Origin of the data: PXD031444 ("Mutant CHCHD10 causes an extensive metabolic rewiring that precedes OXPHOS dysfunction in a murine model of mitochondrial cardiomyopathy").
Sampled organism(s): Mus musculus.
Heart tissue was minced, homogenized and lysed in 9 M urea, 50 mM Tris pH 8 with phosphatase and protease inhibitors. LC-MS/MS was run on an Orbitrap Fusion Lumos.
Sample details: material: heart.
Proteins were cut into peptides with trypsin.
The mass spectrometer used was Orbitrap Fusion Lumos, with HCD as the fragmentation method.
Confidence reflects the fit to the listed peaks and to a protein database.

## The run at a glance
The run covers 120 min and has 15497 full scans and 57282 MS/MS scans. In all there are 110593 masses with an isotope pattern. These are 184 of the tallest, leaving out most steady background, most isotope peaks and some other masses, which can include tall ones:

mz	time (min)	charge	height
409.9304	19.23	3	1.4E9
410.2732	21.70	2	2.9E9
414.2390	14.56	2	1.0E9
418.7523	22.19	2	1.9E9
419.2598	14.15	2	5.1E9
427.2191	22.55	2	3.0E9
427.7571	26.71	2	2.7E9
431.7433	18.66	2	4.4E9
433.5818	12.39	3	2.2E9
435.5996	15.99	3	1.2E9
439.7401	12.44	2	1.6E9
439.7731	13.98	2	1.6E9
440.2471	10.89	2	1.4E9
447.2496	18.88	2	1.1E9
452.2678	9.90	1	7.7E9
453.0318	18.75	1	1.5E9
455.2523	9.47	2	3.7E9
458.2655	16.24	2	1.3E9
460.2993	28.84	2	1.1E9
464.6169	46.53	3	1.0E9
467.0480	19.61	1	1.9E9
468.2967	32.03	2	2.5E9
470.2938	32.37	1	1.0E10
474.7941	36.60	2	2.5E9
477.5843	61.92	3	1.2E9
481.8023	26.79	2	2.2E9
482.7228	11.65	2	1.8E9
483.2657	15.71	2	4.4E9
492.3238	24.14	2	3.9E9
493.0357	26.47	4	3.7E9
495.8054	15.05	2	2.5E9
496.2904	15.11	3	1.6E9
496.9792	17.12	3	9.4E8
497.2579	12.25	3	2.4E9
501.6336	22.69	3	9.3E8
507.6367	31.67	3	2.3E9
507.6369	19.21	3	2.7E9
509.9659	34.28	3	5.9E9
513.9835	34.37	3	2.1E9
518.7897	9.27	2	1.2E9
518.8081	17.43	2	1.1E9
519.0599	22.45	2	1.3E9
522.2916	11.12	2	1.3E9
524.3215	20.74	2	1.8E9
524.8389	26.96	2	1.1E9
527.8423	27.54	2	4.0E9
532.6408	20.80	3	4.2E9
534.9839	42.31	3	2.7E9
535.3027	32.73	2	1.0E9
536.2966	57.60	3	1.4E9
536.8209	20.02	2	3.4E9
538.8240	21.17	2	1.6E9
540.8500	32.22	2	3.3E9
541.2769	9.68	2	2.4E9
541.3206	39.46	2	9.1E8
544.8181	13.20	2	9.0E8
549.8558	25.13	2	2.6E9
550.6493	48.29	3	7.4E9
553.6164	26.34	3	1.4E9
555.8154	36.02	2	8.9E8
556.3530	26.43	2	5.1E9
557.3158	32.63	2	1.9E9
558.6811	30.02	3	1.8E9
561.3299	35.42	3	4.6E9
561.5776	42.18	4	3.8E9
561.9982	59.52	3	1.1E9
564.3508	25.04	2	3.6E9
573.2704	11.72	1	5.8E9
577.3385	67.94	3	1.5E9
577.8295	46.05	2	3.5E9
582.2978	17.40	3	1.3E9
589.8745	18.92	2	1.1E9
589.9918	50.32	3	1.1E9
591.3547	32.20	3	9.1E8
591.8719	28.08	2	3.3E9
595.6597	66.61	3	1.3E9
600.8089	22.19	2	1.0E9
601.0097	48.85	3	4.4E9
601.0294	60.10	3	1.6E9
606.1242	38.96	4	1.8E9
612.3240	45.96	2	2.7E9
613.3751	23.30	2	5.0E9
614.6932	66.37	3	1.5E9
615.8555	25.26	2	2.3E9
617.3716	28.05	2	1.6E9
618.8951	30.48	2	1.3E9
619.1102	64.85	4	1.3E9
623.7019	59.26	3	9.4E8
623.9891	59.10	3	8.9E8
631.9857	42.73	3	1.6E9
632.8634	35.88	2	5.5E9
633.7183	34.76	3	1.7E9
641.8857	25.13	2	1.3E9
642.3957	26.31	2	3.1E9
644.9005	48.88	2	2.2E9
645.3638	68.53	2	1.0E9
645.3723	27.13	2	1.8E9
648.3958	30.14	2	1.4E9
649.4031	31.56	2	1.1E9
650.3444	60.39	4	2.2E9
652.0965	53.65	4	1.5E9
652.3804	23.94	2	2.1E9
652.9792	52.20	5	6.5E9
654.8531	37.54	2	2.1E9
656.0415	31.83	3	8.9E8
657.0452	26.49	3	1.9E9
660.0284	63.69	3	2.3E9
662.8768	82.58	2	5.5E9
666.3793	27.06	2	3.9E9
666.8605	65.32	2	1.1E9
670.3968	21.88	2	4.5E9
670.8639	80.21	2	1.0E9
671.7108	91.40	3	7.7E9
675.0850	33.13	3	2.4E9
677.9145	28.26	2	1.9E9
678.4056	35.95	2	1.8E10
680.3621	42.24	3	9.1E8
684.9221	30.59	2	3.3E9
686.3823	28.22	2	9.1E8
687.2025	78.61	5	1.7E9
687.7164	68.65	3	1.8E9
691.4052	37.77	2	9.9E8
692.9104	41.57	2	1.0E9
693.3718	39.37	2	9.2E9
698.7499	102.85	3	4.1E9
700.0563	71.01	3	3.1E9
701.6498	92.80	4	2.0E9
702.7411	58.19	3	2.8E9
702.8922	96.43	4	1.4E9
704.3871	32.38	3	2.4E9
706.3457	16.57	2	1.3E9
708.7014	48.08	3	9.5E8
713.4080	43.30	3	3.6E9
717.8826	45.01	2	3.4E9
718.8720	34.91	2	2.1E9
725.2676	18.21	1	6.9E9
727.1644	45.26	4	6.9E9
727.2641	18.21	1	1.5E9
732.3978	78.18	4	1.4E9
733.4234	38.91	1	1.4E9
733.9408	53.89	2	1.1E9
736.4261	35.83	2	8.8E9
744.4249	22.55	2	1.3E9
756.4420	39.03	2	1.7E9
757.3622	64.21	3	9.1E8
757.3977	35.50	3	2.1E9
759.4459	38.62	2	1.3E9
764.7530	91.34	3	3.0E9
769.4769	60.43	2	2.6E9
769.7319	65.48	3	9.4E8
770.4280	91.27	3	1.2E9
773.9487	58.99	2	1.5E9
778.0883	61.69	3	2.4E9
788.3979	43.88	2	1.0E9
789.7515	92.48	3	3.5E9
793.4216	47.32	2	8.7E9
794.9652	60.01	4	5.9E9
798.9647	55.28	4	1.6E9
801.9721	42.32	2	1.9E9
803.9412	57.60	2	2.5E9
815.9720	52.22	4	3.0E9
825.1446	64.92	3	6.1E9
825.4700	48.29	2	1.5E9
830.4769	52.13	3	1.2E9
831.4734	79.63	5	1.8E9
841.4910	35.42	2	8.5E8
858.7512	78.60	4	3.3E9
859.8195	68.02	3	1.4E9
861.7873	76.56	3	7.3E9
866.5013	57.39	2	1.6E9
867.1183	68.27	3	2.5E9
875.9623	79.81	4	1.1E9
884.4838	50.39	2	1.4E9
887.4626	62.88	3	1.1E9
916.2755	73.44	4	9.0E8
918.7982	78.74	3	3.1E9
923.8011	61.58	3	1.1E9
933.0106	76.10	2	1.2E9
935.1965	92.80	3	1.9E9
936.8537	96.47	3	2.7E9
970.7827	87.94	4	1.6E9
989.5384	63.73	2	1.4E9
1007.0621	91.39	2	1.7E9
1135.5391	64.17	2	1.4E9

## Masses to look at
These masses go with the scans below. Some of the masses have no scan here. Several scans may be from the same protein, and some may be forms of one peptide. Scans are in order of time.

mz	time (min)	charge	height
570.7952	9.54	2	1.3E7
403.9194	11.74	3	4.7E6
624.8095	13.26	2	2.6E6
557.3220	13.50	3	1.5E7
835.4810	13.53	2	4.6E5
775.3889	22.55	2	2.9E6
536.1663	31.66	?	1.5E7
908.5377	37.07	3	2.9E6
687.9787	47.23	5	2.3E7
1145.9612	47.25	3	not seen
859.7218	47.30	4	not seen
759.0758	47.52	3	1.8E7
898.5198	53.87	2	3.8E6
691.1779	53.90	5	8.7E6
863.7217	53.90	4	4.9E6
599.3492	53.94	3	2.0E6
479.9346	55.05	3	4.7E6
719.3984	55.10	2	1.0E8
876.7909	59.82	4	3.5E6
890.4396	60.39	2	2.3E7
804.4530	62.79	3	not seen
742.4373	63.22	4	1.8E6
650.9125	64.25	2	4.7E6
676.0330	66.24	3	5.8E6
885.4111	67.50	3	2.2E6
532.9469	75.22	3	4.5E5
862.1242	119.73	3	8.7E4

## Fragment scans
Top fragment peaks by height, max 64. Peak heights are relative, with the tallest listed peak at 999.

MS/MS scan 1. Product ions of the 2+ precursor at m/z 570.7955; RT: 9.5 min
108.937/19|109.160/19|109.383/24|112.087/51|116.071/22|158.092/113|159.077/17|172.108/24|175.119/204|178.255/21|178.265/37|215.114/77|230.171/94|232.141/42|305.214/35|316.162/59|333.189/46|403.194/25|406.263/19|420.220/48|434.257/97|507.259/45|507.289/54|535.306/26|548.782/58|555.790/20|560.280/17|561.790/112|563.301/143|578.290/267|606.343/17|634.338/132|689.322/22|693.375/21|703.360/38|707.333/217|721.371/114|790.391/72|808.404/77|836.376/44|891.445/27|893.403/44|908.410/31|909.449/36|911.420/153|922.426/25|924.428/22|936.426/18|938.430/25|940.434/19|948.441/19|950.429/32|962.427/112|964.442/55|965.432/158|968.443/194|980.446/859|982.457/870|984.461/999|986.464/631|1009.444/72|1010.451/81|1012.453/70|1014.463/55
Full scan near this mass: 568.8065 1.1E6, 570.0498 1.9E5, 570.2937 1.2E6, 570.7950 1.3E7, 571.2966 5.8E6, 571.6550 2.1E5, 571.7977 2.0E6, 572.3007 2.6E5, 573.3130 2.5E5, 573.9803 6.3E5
Assigned peaks: y1+ +R = 175.12, y2+ +G = 232.14, y3+ +T = 333.19, y4+ +S = 420.22, y6+ +AS = 578.29, y7+ +E = 707.33, b1+ +(+304.21)-E = 434.26, b2+ +E = 563.30, b3+ +A = 634.34, b4+ +S = 721.37, b5+ +S = 808.40, b6+ +T = 909.45, y1-NH3+ = 158.09, y2-NH3+ = 215.11, y3-NH3+ = 316.16, y4-NH3+ = 403.19, y6-H2O+ = 560.28, y7-H2O+ = 689.32, b4-H2O+ = 703.36, b5-H2O+ = 790.39, b6-H2O+ = 891.45, a1+ = 406.26, a2+ = 535.31, a3+ = 606.34, a4+ = 693.38, p-H2O++ = 561.79, imm. R-NH3 = 112.09, whole tag = 305.21
Plausible peptides:
1) (+304.21)-EEASSTGR: very high, 99%
Protein: Major urinary protein 11 (Mup11, P04938) (or a close relative)

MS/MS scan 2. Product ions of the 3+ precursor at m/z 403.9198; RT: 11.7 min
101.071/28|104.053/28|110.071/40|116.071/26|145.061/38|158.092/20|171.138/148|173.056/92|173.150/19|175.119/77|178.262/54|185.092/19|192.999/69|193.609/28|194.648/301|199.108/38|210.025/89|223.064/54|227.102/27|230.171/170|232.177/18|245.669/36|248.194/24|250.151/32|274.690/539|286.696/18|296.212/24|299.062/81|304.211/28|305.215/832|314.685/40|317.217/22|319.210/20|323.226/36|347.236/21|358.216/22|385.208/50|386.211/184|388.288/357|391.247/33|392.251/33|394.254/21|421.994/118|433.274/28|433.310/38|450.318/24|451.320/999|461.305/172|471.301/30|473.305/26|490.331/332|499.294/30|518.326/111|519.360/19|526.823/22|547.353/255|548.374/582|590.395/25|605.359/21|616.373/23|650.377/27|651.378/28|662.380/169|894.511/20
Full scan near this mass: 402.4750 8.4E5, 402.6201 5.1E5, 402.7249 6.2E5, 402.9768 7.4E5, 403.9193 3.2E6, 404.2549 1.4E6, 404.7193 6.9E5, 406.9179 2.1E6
Assigned peaks: y1+ +K(+304.21) = 451.32, y2+ +P = 548.37, y2++ = 274.69, b4+ = 605.36, b5+ +G = 662.38, y1-H2O+ = 433.31, b2-H2O+ = 473.31, whole tag = 305.22
Plausible peptides:
1) (+304.21)-VSGGGPK(+304.21): moderate, 80%
Protein: Unconventional myosin-Ie (Myo1e, E9Q634), if the peptide is right

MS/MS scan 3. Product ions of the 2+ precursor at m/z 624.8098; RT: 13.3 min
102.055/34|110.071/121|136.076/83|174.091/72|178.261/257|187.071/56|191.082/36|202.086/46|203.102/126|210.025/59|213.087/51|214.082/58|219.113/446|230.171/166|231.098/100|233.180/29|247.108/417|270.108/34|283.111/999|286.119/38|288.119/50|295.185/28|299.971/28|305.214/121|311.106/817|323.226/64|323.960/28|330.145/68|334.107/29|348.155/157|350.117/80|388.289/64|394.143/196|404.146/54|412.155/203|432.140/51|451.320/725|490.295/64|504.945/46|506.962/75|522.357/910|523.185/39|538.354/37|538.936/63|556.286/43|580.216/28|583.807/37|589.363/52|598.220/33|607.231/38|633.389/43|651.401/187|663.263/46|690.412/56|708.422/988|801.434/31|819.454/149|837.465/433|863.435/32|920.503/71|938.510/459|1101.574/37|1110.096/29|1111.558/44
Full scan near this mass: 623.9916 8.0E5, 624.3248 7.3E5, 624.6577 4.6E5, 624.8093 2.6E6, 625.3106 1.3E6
Assigned peaks: y1+ +K(+304.21) = 451.32, y2+ +A = 522.36, y3+ +E = 651.40, y4+ +G = 708.42, y5+ +E = 837.47, y6+ +T = 938.51, y7+ +Y = 1101.57, b2+ +M(+15.99)Y = 311.11, b3+ +T = 412.16, b5+ +EG = 598.22, y3-H2O+ = 633.39, y4-H2O+ = 690.41, y5-H2O+ = 819.45, y6-H2O+ = 920.50, b2-CH4SO+ = 247.11, b3-CH4SO+ = 348.16, b3-H2O+ = 394.14, b4-H2O+ = 523.19, b6-CH4SO+ = 663.26, a2+ = 283.11, int EG = 187.07, int TE-CO = 203.10, int TE-H2O = 213.09, int TE = 231.10, int TEG-H2O = 270.11, int TEG = 288.12, imm. E = 102.06, imm. Y = 136.08, whole tag = 305.21
Plausible peptides:
1) M(+15.99)YTEGEAK(+304.21): very high, 99%
Protein: Acylphosphatase-2 (Acyp2, P56375)

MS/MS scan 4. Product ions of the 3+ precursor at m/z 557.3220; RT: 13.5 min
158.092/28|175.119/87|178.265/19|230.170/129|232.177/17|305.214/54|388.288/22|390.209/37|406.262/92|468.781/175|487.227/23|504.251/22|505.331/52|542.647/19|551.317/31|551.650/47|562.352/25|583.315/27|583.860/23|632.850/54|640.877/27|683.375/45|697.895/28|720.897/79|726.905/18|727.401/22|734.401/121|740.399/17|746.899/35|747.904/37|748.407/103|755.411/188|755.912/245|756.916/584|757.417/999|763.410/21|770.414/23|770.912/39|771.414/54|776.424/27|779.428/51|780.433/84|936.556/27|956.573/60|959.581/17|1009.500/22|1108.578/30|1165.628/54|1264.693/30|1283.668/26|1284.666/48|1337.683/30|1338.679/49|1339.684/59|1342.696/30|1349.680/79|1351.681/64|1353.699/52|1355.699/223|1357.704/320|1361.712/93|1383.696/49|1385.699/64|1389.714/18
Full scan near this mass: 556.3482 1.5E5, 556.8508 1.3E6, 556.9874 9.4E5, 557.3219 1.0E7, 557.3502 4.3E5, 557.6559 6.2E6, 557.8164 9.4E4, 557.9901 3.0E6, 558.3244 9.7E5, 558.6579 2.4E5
Assigned peaks: y1+ +R = 175.12, y4+ +GGT = 390.21, y5+ +N = 504.25, y6+ +K(+304.21) = 936.56, y6++ = 468.78, y9+ +GGD = 1165.63, y9++ = 583.32, y10+ +V = 1264.69, y10++ = 632.85, b1+ +(+304.21)-T = 406.26, b2+ +V = 505.33, b3+ +G = 562.35, b5+ +GD = 734.40, b6++ +K(+304.21) = 583.86, b7++ +N = 640.88, b9++ +GG = 697.90, y1-NH3+ = 158.09, y5-NH3+ = 487.23, p-H2O+++ = 551.32, p-NH3+++ = 551.65, whole tag = 305.21
Plausible peptides:
1) (+304.21)-TVGGDK(+304.21)NGGTR: very high, 99%
Protein: Large ribosomal subunit protein eL6 (Rpl6, P47911)

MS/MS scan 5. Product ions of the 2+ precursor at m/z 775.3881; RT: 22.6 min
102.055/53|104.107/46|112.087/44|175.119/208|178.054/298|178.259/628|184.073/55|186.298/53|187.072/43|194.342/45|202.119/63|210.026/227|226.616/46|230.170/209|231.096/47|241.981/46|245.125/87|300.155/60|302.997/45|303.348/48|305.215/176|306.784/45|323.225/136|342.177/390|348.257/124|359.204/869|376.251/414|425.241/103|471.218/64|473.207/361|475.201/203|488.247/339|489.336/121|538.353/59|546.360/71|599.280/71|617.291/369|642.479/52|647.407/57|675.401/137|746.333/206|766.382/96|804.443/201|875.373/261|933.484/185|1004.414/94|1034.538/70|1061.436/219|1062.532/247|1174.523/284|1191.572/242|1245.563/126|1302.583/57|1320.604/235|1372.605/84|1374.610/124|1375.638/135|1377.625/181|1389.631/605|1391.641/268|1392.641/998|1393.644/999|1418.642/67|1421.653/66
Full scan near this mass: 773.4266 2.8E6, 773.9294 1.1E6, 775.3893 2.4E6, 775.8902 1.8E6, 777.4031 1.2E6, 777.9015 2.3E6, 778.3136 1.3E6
Assigned peaks: y1+ +R = 175.12, y3+ +PS = 359.20, y4+ +E = 488.25, y5+ +E = 617.29, y6+ +E = 746.33, y7+ +E = 875.37, y8+ +E = 1004.41, y9+ +G = 1061.44, y10+ +L = 1174.52, b1+ +(+304.21)-A = 376.25, b2+ +L = 489.34, b3+ +G = 546.36, b4+ +E = 675.40, b5+ +E = 804.44, b6+ +E = 933.48, b7+ +E = 1062.53, b8+ +E = 1191.57, y2-NH3+ = 245.13, y3-NH3+ = 342.18, y4-NH3+ = 471.22, y5-H2O+ = 599.28, a1+ = 348.26, a4+ = 647.41, a7+ = 1034.54, p-H2O++ = 766.38, int GE = 187.07, int LGE = 300.16, imm. E = 102.06, imm. R-NH3 = 112.09, whole tag = 305.22
Plausible peptides:
1) (+304.21)-ALGEEEEEPSR: very high, 99%
Protein: Zinc finger protein 428 (Znf428, Q8C1M2)

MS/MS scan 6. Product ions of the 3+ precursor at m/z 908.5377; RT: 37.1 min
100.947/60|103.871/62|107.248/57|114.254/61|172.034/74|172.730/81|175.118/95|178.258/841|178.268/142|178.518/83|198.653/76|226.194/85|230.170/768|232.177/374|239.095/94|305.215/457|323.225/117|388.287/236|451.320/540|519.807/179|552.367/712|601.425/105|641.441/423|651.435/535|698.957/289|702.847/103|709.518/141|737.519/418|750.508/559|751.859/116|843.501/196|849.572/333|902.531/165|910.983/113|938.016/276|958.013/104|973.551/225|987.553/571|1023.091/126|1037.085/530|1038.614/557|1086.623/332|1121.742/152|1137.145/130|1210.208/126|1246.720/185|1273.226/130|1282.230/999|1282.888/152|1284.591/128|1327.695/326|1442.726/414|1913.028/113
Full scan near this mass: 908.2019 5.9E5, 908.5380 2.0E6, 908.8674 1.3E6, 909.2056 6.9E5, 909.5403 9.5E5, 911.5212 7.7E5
Assigned peaks: y1+ +K(+304.21) = 451.32, y2+ +T = 552.37, y3+ +V = 651.44, y4+ +V = 750.51, y5+ +V = 849.57, y6++ +K(+304.21) = 641.44, y7++ +D = 698.96, y10++ +SSD = 843.50, b1+ +(+304.21)-K(+304.21) = 737.52, b4+ +GED = 1038.61, b4++ = 519.81, b7+ +SSD = 1327.70, b8+ +D = 1442.73, b9++ +K(+304.21) = 938.02, b10++ +V = 987.55, b11++ +V = 1037.09, b12++ +V = 1086.62, b13++ +T = 1137.15, y12-NH3+ = 1913.03, a1+ = 709.52, p-H2O+++ = 902.53, whole tag = 305.22
Plausible peptides:
1) (+304.21)-K(+304.21)GEDSSDDK(+304.21)VVVTK(+304.21): very high, 99%
Protein: Neurofilament medium polypeptide (Nefm, P08553)

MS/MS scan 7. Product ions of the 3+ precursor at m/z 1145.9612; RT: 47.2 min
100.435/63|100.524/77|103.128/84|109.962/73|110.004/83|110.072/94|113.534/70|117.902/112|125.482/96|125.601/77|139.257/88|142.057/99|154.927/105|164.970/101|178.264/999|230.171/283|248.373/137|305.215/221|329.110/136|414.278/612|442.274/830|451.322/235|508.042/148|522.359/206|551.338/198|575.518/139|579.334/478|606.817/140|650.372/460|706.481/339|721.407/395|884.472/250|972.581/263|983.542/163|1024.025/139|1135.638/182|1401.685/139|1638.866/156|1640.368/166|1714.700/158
Assigned peaks: y1+ +K(+304.21) = 451.32, y2+ +A = 522.36, y4+ +AL = 706.48, y6+ +HE = 972.58, y7+ +Y = 1135.64, b1+ +(+304.21)-H = 442.27, b2+ +H = 579.33, b3+ +A = 650.37, b4+ +A = 721.41, b5+ +Y = 884.47, b6+ +V = 983.54, a1+ = 414.28, a2+ = 551.34, imm. H = 110.07, whole tag = 305.22
Plausible peptides:
1) (+304.21)-HHAAYVNNLNATEEK(+304.21)YHEALAK(+304.21): very high, 99%
Protein: Superoxide dismutase [Mn], mitochondrial (Sod2, P09671)

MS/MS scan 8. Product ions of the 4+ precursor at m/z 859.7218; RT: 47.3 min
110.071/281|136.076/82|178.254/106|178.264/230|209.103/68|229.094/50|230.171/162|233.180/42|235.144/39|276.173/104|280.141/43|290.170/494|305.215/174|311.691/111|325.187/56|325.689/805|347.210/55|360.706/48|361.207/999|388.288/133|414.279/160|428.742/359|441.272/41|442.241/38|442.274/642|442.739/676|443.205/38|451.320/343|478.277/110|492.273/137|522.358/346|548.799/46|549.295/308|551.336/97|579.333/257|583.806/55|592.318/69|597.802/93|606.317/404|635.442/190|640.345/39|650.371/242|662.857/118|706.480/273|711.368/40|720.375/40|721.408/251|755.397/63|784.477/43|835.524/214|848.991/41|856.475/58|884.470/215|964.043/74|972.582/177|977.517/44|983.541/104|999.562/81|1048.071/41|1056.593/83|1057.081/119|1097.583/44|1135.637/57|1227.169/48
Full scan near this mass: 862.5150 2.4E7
The same neutral mass as scan 7, in a different charge state and at about the same time. Recurring here: scan 7's b4+, b5+, b6+, y1+, y2+, y4+, y6+ and y7+.
Assigned peaks: y1+ +K(+304.21) = 451.32, y2+ +A = 522.36, y3+ +L = 635.44, y4+ +A = 706.48, y5+ +E = 835.52, y6+ +H = 972.58, y7+ +Y = 1135.64, y8++ +K(+304.21) = 784.48, y9++ +E = 848.99, y11++ +TE = 964.04, y12++ +A = 999.56, y13++ +N = 1056.59, y16++ +NNL = 1227.17, b1+ +(+304.21)-H = 442.27, b2+ +H = 579.33, b2++ = 290.17, b3+ +A = 650.37, b3++ = 325.69, b4+ +A = 721.41, b4++ = 361.21, b5+ +Y = 884.47, b5++ = 442.74, b6+ +V = 983.54, b6++ = 492.27, b7+ +N = 1097.58, b7++ = 549.30, b8++ +N = 606.32, b9++ +L = 662.86, b9+++ = 442.24, b11++ +NA = 755.40, y6-NH3++ = 478.28, y13-NH3++ = 1048.07, b8-NH3++ = 597.80, b10-NH3++ = 711.37, a1+ = 414.28, a2+ = 551.34, a5+ = 856.48, int HA = 209.10, int NN = 229.09, int HAA = 280.14, int HAAY = 443.21, imm. H = 110.07, imm. Y = 136.08, whole tag = 305.22
Plausible peptides:
1) (+304.21)-HHAAYVNNLNATEEK(+304.21)YHEALAK(+304.21): very high, 99%
Protein: Superoxide dismutase [Mn], mitochondrial (Sod2, P09671)

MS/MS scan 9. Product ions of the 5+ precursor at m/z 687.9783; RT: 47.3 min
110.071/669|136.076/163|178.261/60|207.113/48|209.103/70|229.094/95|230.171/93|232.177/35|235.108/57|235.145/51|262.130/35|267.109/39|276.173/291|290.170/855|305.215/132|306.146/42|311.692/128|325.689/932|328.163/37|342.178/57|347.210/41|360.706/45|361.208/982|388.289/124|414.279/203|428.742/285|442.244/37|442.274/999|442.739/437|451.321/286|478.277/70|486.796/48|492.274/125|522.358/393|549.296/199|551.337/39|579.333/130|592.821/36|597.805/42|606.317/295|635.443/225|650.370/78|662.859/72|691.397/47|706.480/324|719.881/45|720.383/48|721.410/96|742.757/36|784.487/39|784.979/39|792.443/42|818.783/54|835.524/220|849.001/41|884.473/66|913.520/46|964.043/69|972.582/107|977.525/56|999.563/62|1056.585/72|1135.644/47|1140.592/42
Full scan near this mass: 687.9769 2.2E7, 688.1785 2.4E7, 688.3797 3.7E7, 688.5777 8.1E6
Same neutral mass as scan 8, in a different charge state and at about the same time. Shared peaks include that scan's y4+, y5+, y6+, y7+, y9++, y11++, y12++ and y13++.
Assigned peaks: y1+ +K(+304.21) = 451.32, y2+ +A = 522.36, y3+ +L = 635.44, y4+ +A = 706.48, y5+ +E = 835.52, y6+ +H = 972.58, y6++ = 486.80, y7+ +Y = 1135.64, y9++ +EK(+304.21) = 849.00, y10++ +E = 913.52, y11++ +T = 964.04, y12++ +A = 999.56, y13++ +N = 1056.59, b1+ +(+304.21)-H = 442.27, b2+ +H = 579.33, b2++ = 290.17, b3+ +A = 650.37, b3++ = 325.69, b4+ +A = 721.41, b4++ = 361.21, b5+ +Y = 884.47, b5++ = 442.74, b6++ +V = 492.27, b7++ +N = 549.30, b8++ +N = 606.32, b9++ +L = 662.86, b9+++ = 442.24, b10++ +N = 719.88, y6-NH3++ = 478.28, b8-NH3++ = 597.81, a1+ = 414.28, a2+ = 551.34, int AY-CO = 207.11, int HA = 209.10, int NN = 229.09, int AY = 235.11, int HE = 267.11, int AAY = 306.15, int VNN = 328.16, int NNL = 342.18, int EEK(+304.21) = 691.40, int TEEK(+304.21) = 792.44, imm. H = 110.07, imm. Y = 136.08, whole tag = 305.22, b10++ 13C = 720.38
Plausible peptides:
1) (+304.21)-HHAAYVNNLNATEEK(+304.21)YHEALAK(+304.21): very high, 99%
Protein: Superoxide dismutase [Mn], mitochondrial (Sod2, P09671)

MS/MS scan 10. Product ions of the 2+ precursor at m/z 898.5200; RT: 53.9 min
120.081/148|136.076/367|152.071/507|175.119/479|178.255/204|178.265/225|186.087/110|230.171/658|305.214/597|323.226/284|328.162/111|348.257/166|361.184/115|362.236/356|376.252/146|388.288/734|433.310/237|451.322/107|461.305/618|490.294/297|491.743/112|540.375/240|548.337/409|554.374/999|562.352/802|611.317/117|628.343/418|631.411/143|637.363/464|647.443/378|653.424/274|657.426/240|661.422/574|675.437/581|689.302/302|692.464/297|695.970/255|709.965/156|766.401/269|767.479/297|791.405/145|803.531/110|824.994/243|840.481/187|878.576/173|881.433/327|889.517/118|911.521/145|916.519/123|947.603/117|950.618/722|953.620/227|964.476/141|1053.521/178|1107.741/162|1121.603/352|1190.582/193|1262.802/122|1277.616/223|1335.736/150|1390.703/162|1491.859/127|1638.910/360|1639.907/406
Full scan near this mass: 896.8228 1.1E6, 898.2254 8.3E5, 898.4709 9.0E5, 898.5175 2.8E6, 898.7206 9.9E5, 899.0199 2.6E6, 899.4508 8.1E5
Assigned peaks: y6+ = 689.30, y7+ +K(+304.21) = 1121.60, y9+ +TI = 1335.74, b1+ +(+304.21)-G = 362.24, b2+ +V = 461.31, b3+ +T = 562.35, b4+ +I = 675.44, b5+ +K(+304.21) = 1107.74, b5++ = 554.37, b7++ +PT = 653.42, b8++ +I = 709.97, b9++ +D = 767.48, b10++ +D = 824.99, b4-H2O+ = 657.43, a2+ = 433.31, a4+ = 647.44, p-H2O++ = 889.52, int K(+304.21)PT = 631.41, whole tag = 305.21
Plausible peptides:
1) (+304.21)-GVTIK(+304.21)PTIDDE: very high, 99%
Protein: Eukaryotic translation initiation factor 2 subunit 3, Y-linked (Eif2s3y, Q9Z0N2)

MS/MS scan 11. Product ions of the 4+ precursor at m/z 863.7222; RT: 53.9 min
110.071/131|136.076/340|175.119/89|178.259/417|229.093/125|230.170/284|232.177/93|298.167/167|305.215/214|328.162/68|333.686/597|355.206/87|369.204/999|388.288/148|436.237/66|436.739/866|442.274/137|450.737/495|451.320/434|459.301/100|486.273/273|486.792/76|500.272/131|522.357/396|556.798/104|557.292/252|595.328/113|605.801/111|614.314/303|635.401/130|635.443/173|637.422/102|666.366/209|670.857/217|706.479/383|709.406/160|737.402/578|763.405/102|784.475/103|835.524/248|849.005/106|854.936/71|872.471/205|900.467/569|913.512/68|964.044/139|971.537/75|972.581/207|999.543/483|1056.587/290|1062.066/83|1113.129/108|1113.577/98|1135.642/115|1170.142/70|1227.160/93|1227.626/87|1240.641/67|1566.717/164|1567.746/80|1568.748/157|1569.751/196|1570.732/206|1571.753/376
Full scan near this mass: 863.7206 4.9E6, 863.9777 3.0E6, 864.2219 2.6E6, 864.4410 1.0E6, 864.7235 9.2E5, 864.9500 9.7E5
Relative to scan 7, this peptide measures about 16.00 Da heavier. Shared peaks include that scan's b1+, y1+, y2+, y4+, y6+ and y7+. Shifted by that mass: scan 7's b2+ to 595.33, b3+ to 666.37, b4+ to 737.40, b5+ to 900.47, b6+ to 999.54.
Assigned peaks: y1+ +K(+304.21) = 451.32, y2+ +A = 522.36, y3+ +L = 635.44, y4+ +A = 706.48, y5+ +E = 835.52, y6+ +H = 972.58, y6++ = 486.79, y7+ +Y = 1135.64, y8++ +K(+304.21) = 784.48, y9++ +E = 849.01, y10++ +E = 913.51, y11++ +T = 964.04, y13++ +NA = 1056.59, y14++ +L = 1113.13, y15++ +N = 1170.14, y16++ +N = 1227.16, b1+ +(+304.21)-H = 442.27, b2+ +H(+15.99) = 595.33, b2++ = 298.17, b3+ +A = 666.37, b3++ = 333.69, b4+ +A = 737.40, b4++ = 369.20, b5+ +Y = 900.47, b5++ = 450.74, b6+ +V = 999.54, b6++ = 500.27, b7+ +N = 1113.58, b7++ = 557.29, b8+ +N = 1227.63, b8++ = 614.31, b9++ +L = 670.86, b16++ = 1240.64, b8-NH3++ = 605.80, a4+ = 709.41, a5+ = 872.47, a6+ = 971.54, int NN = 229.09, int VNN = 328.16, imm. H = 110.07, imm. Y = 136.08, whole tag = 305.22
Plausible peptides:
1) (+304.21)-HH(+15.99)AAYVNNLNATEEK(+304.21)YHEALAK(+304.21): high, 85%
Protein: Superoxide dismutase [Mn], mitochondrial (Sod2, P09671)

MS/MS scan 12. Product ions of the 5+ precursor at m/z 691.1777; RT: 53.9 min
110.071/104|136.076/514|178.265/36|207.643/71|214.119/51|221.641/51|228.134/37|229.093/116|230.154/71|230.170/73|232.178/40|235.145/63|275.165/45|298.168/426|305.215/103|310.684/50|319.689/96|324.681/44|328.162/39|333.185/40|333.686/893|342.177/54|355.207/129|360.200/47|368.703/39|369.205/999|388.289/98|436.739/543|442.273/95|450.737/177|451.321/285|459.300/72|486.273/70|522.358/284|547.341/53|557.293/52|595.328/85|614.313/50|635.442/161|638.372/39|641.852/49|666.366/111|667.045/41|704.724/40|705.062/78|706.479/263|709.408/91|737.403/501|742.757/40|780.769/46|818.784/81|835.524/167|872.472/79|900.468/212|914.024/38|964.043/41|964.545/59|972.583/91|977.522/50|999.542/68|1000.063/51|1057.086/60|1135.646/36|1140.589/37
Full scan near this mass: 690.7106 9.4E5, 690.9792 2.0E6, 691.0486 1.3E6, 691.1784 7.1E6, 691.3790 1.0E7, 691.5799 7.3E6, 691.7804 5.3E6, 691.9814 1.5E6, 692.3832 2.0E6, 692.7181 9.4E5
Same neutral mass as scan 11, at another charge and at about the same time. Recurring here: scan 11's y1+, y2+, y3+, y4+, y5+, y6+, y7+ and y11++.
Assigned peaks: y1+ +K(+304.21) = 451.32, y2+ +A = 522.36, y3+ +L = 635.44, y4+ +A = 706.48, y5+ +E = 835.52, y6+ +H = 972.58, y7+ +Y = 1135.65, y11++ = 964.04, y13+++ +NA = 704.72, b1+ +(+304.21)-H = 442.27, b1++ = 221.64, b2+ +H(+15.99) = 595.33, b2++ = 298.17, b3+ +A = 666.37, b3++ = 333.69, b4+ +A = 737.40, b4++ = 369.21, b5+ +Y = 900.47, b5++ = 450.74, b6+ +V = 999.54, b7++ +N = 557.29, b8++ +N = 614.31, b3-H2O++ = 324.68, b4-H2O++ = 360.20, a3+ = 638.37, a4+ = 709.41, a5+ = 872.47, int VN = 214.12, int NL = 228.13, int NN = 229.09, int VNN = 328.16, int NNL = 342.18, imm. H = 110.07, imm. Y = 136.08, whole tag = 305.22, y13+++ 13C = 705.06, y11++ 13C = 964.55
Plausible peptides:
1) (+304.21)-HH(+15.99)AAYVNNLNATEEK(+304.21)YHEALAK(+304.21): high, 85%
Protein: Superoxide dismutase [Mn], mitochondrial (Sod2, P09671)

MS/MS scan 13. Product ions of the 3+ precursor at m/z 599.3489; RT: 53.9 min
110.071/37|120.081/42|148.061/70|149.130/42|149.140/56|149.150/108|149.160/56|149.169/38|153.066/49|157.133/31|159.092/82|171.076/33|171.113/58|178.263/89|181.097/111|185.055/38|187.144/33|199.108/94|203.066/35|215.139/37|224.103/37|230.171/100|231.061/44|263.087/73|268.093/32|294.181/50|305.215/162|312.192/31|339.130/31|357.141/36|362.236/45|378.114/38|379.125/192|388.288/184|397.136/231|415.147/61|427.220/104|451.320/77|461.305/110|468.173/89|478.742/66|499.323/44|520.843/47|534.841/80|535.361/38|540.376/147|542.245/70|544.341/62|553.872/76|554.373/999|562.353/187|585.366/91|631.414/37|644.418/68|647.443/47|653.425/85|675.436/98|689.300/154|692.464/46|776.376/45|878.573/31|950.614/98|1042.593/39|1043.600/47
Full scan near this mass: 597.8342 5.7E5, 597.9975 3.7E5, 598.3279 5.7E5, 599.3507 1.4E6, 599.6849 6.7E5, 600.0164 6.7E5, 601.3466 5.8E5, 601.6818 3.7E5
The same neutral mass as scan 10, in a different charge state and at about the same time. Shared peaks include that scan's b1+, b2+, b3+, b4+, b5++, b7++ and y6+.
Assigned peaks: y1+ +E = 148.06, y2+ +D = 263.09, y3+ +D = 378.11, y6+ +PTI = 689.30, b1+ +(+304.21)-G = 362.24, b2+ +V = 461.31, b3+ +T = 562.35, b4+ +I = 675.44, b5++ +K(+304.21) = 554.37, b7++ +PT = 653.43, b3-H2O+ = 544.34, b7-H2O++ = 644.42, a4+ = 647.44, int PTI-H2O = 294.18, int PTI = 312.19, int PTID = 427.22, int PTIDD = 542.25, int K(+304.21)PT = 631.41, whole tag = 305.22
Plausible peptides:
1) (+304.21)-GVTIK(+304.21)PTIDDE: very high, 99%
Protein: Eukaryotic translation initiation factor 2 subunit 3, Y-linked (Eif2s3y, Q9Z0N2)

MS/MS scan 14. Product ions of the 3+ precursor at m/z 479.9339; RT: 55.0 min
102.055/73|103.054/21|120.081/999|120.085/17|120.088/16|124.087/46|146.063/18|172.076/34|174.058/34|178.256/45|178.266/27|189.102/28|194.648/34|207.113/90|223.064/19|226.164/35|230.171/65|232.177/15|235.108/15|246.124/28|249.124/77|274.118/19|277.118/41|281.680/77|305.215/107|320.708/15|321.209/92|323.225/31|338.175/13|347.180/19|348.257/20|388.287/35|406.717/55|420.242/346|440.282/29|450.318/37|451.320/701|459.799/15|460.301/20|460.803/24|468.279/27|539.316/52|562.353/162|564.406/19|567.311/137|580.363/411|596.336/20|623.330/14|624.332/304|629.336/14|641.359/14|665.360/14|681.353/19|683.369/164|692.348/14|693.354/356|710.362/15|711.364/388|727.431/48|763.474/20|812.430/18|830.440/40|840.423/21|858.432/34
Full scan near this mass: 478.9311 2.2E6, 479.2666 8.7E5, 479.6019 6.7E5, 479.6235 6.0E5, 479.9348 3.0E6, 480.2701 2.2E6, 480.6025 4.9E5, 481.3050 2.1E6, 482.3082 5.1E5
Assigned peaks: y1+ +K(+304.21) = 451.32, y1++ = 226.16, y2+ +E = 580.36, y3+ +F = 727.43, b1+ +(+304.21)-D = 420.24, b2+ +F = 567.31, b3+ +G = 624.33, b4+ +S = 711.36, b5+ +F = 858.43, y2-H2O+ = 562.35, y2-H2O++ = 281.68, b4-H2O+ = 693.35, b5-H2O+ = 840.42, a2+ = 539.32, a3+ = 596.34, a4+ = 683.37, a5+ = 830.44, int SF-CO = 207.11, int SF = 235.11, int FE-CO = 249.12, int FE = 277.12, imm. E = 102.06, imm. F = 120.08, whole tag = 305.22
Plausible peptides:
1) (+304.21)-DFGSFEK(+304.21): very high, 99%
Protein: Superoxide dismutase [Mn], mitochondrial (Sod2, P09671)

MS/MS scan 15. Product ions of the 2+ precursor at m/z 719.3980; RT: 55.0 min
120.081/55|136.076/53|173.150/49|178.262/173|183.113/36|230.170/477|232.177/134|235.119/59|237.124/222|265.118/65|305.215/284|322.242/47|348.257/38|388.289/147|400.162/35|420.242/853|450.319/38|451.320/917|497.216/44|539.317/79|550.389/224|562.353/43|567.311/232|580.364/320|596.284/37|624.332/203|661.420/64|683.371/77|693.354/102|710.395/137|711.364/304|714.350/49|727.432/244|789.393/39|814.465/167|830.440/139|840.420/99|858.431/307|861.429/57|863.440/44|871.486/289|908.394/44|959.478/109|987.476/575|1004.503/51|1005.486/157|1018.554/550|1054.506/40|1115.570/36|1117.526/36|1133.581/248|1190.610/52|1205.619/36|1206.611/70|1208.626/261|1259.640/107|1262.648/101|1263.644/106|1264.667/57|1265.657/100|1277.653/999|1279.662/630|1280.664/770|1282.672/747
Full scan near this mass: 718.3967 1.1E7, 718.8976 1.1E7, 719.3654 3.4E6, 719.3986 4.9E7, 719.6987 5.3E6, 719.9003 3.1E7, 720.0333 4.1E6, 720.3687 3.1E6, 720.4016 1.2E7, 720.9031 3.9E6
Same neutral mass as scan 14, in a different charge state and at about the same time. The peaks in common include scan 14's b1+, b2+, b3+, b4+, b5+, y1+, y2+ and y3+.
Assigned peaks: y1+ +K(+304.21) = 451.32, y2+ +E = 580.36, y3+ +F = 727.43, y4+ +S = 814.47, y5+ +G = 871.49, y6+ +F = 1018.55, b1+ +(+304.21)-D = 420.24, b2+ +F = 567.31, b3+ +G = 624.33, b4+ +S = 711.36, b5+ +F = 858.43, b6+ +E = 987.48, y2-H2O+ = 562.35, b4-H2O+ = 693.35, b5-H2O+ = 840.42, a2+ = 539.32, a4+ = 683.37, a5+ = 830.44, a6+ = 959.48, p-H2O++ = 710.40, imm. F = 120.08, whole tag = 305.22
Plausible peptides:
1) (+304.21)-DFGSFEK(+304.21): very high, 99%
Protein: Superoxide dismutase [Mn], mitochondrial (Sod2, P09671)

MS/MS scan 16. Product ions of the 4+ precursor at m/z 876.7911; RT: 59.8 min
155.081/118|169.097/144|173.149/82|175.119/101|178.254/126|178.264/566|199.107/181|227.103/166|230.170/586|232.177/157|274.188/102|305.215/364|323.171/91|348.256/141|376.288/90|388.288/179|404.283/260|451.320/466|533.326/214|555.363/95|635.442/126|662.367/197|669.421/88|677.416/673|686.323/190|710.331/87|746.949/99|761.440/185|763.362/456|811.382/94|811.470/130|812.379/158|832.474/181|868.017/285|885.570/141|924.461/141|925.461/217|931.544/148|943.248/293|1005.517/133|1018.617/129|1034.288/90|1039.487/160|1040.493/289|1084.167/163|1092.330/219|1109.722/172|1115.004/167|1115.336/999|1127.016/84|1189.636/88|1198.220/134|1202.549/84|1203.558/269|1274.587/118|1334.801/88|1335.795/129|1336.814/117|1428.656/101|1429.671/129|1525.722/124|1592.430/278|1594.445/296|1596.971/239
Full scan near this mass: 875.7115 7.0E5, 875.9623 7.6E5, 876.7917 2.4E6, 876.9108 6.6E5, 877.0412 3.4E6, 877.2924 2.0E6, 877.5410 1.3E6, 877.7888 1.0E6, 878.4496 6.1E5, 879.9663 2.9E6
Assigned peaks: y1+ +K(+304.21) = 451.32, y3+ +PE = 677.42, y4+ +K(+304.21) = 1109.72, y4++ = 555.36, y6++ +VE = 669.42, y7++ +K(+304.21) = 885.57, y16+++ = 1034.29, b1+ +(+304.21)-V = 404.28, b2+ +E = 533.33, b3+ +E = 662.37, b4+ +V = 761.44, b5+ +A = 832.47, b6+ +V = 931.54, b8++ +K(+304.21)E = 746.95, b9++ +E = 811.47, b10++ +I = 868.02, b11++ +K(+304.21) = 1084.17, b13++ +VE = 1198.22, b14+++ +K(+304.21) = 943.25, b16+++ +PE = 1018.62, a1+ = 376.29, whole tag = 305.22
Plausible peptides:
1) (+304.21)-VEEVAVK(+304.21)EEIK(+304.21)VEK(+304.21)PEK(+304.21): very high, 99%
Protein: Neurofilament medium polypeptide (Nefm, P08553)

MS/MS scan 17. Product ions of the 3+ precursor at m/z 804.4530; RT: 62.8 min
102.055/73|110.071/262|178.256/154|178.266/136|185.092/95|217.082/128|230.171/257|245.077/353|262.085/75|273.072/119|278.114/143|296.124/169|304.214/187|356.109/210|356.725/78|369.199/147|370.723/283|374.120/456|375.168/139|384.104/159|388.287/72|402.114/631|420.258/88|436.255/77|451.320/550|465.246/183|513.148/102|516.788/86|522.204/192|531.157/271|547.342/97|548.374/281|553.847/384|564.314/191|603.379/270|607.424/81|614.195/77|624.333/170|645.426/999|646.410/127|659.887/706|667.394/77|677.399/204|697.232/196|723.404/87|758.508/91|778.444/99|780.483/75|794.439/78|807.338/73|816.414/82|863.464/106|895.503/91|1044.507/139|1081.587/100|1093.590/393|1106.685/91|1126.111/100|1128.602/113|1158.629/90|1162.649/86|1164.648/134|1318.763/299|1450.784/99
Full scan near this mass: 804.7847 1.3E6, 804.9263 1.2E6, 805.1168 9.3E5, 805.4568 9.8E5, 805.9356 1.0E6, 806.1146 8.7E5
Assigned peaks: y1+ +K(+304.21) = 451.32, y2+ +R = 607.42, y2++ = 304.21, y7+ = 1106.69, y7++ = 553.85, y9+ +PD = 1318.76, y9++ = 659.89, b1+ +(+304.21)-C(+57.02) = 465.25, b2+ +V = 564.31, b3+ +L = 677.40, b4+ +T = 778.44, b7+ +TVD = 1093.59
Plausible peptides:
1) (+304.21)-C(+57.02)VLTTVDPDTGIIDRK(+304.21): very high, 99%
Protein: Mitochondrial amidoxime reducing component 2 (Mtarc2, Q922Q1)

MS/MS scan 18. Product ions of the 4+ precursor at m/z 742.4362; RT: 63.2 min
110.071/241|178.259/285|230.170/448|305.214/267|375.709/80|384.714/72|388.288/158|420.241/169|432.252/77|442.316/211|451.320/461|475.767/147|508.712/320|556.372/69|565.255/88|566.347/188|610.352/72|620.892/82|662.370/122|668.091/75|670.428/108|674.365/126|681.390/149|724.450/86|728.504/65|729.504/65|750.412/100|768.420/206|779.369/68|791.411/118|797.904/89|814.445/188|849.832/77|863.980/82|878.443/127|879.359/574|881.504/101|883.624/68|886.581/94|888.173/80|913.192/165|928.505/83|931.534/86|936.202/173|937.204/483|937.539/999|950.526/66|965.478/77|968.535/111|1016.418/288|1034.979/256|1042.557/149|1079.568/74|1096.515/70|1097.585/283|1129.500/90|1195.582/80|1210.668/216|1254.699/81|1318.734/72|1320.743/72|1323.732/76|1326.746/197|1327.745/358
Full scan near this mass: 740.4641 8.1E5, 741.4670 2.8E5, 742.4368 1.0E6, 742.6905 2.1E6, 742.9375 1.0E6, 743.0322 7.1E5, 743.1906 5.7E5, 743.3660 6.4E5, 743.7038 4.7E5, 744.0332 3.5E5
Assigned peaks: y1+ +K(+304.21) = 451.32, y2+ +K(+304.21) = 883.62, y2++ = 442.32, y4++ +LD = 556.37, y5++ +E = 620.89, y6++ +V = 670.43, y7++ +K(+304.21) = 886.58, y9+++ +MV = 668.09, y14+++ = 849.83, b1+ +(+304.21)-D = 420.24, b3+ +IE = 662.37, b4+ +E = 791.41, b5+ +S = 878.44, b6+ +S = 965.48, b7+ +M = 1096.52, b8+ +V = 1195.58, b9++ +K(+304.21) = 814.45, b10++ +V = 863.98, b11++ +E = 928.51, b13++ +LD = 1042.56, whole tag = 305.21
Plausible peptides:
1) (+304.21)-DIEESSMVK(+304.21)VELDK(+304.21)K(+304.21): very high, 99%
Protein: Neurofilament medium polypeptide (Nefm, P08553)

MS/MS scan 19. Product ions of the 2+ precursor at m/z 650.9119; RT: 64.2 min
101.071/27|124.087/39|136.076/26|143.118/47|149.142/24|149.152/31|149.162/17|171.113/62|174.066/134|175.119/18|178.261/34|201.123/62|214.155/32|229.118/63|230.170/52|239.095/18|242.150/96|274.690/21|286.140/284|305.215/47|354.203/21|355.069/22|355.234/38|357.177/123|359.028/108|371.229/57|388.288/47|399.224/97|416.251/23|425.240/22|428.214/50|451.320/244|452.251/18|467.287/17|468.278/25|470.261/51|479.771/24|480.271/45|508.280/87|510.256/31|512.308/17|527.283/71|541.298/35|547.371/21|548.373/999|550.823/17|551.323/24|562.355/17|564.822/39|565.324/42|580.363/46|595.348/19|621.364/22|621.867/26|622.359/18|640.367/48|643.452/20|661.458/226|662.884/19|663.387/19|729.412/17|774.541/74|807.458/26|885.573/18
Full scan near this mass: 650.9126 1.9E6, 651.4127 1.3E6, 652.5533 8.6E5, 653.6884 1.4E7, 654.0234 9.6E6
Assigned peaks: y1+ +K(+304.21) = 451.32, y2+ +P = 548.37, y3+ +L = 661.46, y4+ +I = 774.54, b2+ +AV = 171.11, b3+ +D = 286.14, b4+ +L = 399.22, b5+ +Q = 527.28, b6+ +I = 640.37, y5-NH3+ = 885.57, b5-NH3+ = 510.26, b6-H2O+ = 622.36, a2+ = 143.12, a4+ = 371.23, int DL-CO = 201.12, int LQ-CO = 214.16, int DL = 229.12, int LQ = 242.15, int LQI = 355.23, int DLQ = 357.18, int DLQI = 470.26, imm. Q = 101.07, whole tag = 305.22
Plausible peptides:
1) AVDLQILPK(+304.21): very high, 99%
Protein: Large ribosomal subunit protein eL6 (Rpl6, P47911)

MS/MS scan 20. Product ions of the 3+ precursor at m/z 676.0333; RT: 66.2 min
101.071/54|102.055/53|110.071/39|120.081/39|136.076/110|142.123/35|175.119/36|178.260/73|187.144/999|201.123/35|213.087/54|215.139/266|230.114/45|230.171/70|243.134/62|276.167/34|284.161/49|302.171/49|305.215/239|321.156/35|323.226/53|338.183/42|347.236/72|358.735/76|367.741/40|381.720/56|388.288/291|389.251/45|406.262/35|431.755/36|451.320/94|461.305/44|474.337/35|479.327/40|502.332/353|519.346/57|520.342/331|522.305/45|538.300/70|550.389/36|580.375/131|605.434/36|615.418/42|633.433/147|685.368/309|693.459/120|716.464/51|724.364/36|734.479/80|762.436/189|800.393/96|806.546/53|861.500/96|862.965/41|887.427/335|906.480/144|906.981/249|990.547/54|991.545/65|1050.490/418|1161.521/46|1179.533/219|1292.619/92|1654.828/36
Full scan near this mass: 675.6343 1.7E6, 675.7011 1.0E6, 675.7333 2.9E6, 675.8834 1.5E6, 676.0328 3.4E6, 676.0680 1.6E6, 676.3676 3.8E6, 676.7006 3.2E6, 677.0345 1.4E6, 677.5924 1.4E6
Assigned peaks: y2+ +RY = 338.18, y4+ +SI = 538.30, y5+ +F = 685.37, y6+ +D = 800.39, y7+ +S = 887.43, y8+ +Y = 1050.49, y9+ +E = 1179.53, y10+ +L = 1292.62, y11++ +K(+304.21) = 862.97, y12++ +S = 906.48, b2+ +TI = 215.14, b3+ +S = 302.17, b4+ +K(+304.21) = 734.48, b4++ = 367.74, y2-NH3+ = 321.16, y9-H2O+ = 1161.52, b3-H2O+ = 284.16, b4-H2O+ = 716.46, b4-H2O++ = 358.74, a2+ = 187.14, int IS = 201.12, int LE = 243.13, int SK(+304.21)-H2O = 502.33, int SK(+304.21) = 520.34, imm. E = 102.06, imm. F = 120.08, imm. Y = 136.08, whole tag = 305.22, y12++ 13C = 906.98
Plausible peptides:
1) TISK(+304.21)LEYSDFSIRY: very high, 99%
Protein: Acylphosphatase-2 (Acyp2, P56375)

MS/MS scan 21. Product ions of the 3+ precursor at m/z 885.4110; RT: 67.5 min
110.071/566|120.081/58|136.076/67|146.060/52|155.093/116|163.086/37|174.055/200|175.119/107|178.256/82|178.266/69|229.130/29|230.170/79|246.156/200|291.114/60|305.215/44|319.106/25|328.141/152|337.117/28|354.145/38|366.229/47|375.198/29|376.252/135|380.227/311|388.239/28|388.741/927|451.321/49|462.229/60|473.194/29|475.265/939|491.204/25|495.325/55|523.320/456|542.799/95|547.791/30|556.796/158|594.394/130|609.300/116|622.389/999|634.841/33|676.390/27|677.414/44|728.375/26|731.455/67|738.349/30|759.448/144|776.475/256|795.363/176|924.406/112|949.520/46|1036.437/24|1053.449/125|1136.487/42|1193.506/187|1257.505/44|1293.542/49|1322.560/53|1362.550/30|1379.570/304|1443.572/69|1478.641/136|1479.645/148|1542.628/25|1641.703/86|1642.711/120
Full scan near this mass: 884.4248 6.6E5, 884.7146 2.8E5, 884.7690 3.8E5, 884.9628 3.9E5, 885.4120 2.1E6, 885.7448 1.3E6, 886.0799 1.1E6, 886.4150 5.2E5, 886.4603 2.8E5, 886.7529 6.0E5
Assigned peaks: nothing assigned
Plausible peptides: no peptide assigned

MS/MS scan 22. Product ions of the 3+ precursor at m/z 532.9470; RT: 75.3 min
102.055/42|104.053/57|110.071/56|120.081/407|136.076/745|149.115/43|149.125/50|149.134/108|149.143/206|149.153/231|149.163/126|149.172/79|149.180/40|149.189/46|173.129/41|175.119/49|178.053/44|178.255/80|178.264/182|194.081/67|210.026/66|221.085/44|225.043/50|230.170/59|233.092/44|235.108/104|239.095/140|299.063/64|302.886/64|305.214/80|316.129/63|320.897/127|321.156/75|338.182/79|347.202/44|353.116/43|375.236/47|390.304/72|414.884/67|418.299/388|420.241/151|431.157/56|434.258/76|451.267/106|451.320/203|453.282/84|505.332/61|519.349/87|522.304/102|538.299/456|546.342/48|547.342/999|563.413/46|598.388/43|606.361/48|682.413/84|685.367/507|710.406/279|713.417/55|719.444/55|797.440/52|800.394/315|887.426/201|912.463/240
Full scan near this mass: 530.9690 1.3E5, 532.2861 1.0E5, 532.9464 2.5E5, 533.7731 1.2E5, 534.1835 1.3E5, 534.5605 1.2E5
Compared with scan 20, this peptide measures about 429.26 Da lighter. Shared peaks include scan 20's y2+, y4+, y5+, y6+ and y7+.
Assigned peaks: y2+ +RY = 338.18, y3+ +I = 451.27, y4+ +S = 538.30, y5+ +F = 685.37, y6+ +D = 800.39, y7+ +S = 887.43, b1+ +(+304.21)-L = 418.30, b2+ +E = 547.34, b3+ +Y = 710.41, b4+ +S = 797.44, b5+ +D = 912.46, y2-NH3+ = 321.16, a1+ = 390.30, a2+ = 519.35, a3+ = 682.41, int FS = 235.11, imm. E = 102.06, imm. F = 120.08, imm. Y = 136.08, whole tag = 305.21
Plausible peptides:
1) (+304.21)-LEYSDFSIRY: very high, 99%
Protein: Acylphosphatase-2 (Acyp2, P56375)

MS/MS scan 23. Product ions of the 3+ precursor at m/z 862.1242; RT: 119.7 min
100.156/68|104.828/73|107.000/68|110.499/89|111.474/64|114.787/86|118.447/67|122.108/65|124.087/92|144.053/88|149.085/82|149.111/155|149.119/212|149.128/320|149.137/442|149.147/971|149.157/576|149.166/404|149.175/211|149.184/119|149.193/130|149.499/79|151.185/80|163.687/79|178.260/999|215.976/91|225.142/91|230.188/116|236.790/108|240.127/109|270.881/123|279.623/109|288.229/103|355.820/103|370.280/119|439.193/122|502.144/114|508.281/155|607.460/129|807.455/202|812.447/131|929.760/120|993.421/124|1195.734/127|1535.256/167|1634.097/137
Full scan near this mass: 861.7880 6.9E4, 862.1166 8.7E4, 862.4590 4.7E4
Assigned peaks: nothing assigned
Plausible peptides: unknown

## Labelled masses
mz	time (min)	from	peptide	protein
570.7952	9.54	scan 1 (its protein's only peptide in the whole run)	(+304.21)-EEASSTGR	Mup11 (or a close relative) (rests on one peptide)
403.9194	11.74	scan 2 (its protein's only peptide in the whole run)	(+304.21)-VSGGGPK(+304.21) (uncertain)	Myo1e, if the peptide is right (rests on one peptide)
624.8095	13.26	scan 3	M(+15.99)YTEGEAK(+304.21)	Acyp2
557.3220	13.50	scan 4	(+304.21)-TVGGDK(+304.21)NGGTR	Rpl6
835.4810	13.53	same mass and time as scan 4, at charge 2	(+304.21)-TVGGDK(+304.21)NGGTR	Rpl6
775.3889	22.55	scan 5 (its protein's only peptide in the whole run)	(+304.21)-ALGEEEEEPSR	Znf428 (rests on one peptide)
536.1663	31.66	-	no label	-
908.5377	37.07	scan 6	(+304.21)-K(+304.21)GEDSSDDK(+304.21)VVVTK(+304.21)	Nefm
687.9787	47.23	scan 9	(+304.21)-HHAAYVNNLNATEEK(+304.21)YHEALAK(+304.21)	Sod2
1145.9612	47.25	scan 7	(+304.21)-HHAAYVNNLNATEEK(+304.21)YHEALAK(+304.21)	Sod2
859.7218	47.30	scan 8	(+304.21)-HHAAYVNNLNATEEK(+304.21)YHEALAK(+304.21)	Sod2
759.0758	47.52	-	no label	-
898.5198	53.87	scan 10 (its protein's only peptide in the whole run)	(+304.21)-GVTIK(+304.21)PTIDDE	Eif2s3y (rests on one peptide)
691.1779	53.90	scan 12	(+304.21)-HH(+15.99)AAYVNNLNATEEK(+304.21)YHEALAK(+304.21)	Sod2
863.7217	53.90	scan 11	(+304.21)-HH(+15.99)AAYVNNLNATEEK(+304.21)YHEALAK(+304.21)	Sod2
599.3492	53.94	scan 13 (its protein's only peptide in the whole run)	(+304.21)-GVTIK(+304.21)PTIDDE	Eif2s3y (rests on one peptide)
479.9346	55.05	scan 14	(+304.21)-DFGSFEK(+304.21)	Sod2
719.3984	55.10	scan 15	(+304.21)-DFGSFEK(+304.21)	Sod2
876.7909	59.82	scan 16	(+304.21)-VEEVAVK(+304.21)EEIK(+304.21)VEK(+304.21)PEK(+304.21)	Nefm
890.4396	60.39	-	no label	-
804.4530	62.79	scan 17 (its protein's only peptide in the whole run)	(+304.21)-C(+57.02)VLTTVDPDTGIIDRK(+304.21)	Mtarc2 (rests on one peptide)
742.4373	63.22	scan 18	(+304.21)-DIEESSMVK(+304.21)VELDK(+304.21)K(+304.21)	Nefm
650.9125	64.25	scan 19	AVDLQILPK(+304.21)	Rpl6
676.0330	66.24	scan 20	TISK(+304.21)LEYSDFSIRY	Acyp2
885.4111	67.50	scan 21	no label	-
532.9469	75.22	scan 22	(+304.21)-LEYSDFSIRY	Acyp2
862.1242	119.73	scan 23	no label	-

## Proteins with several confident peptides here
- Scans 3, 20 and 22: 3 peptides of Acylphosphatase-2 (Acyp2, P56375). These scans cover residues 32-39 and 93-106 of its 106 residues.
- Scans 4 and 19: 2 peptides of Large ribosomal subunit protein eL6 (Rpl6, P47911). These scans cover residues 103-113 and 260-268 of its 296 residues.
- Scans 6, 16 and 18: 3 peptides of Neurofilament medium polypeptide (Nefm, P08553). These scans cover residues 207-221, 586-602 and 775-788 of its 848 residues.
- Scans 7, 8, 9, 11, 12, 14 and 15: 2 peptides of Superoxide dismutase [Mn], mitochondrial (Sod2, P09671). These scans cover residues 54-75 and 124-130 of its 222 residues.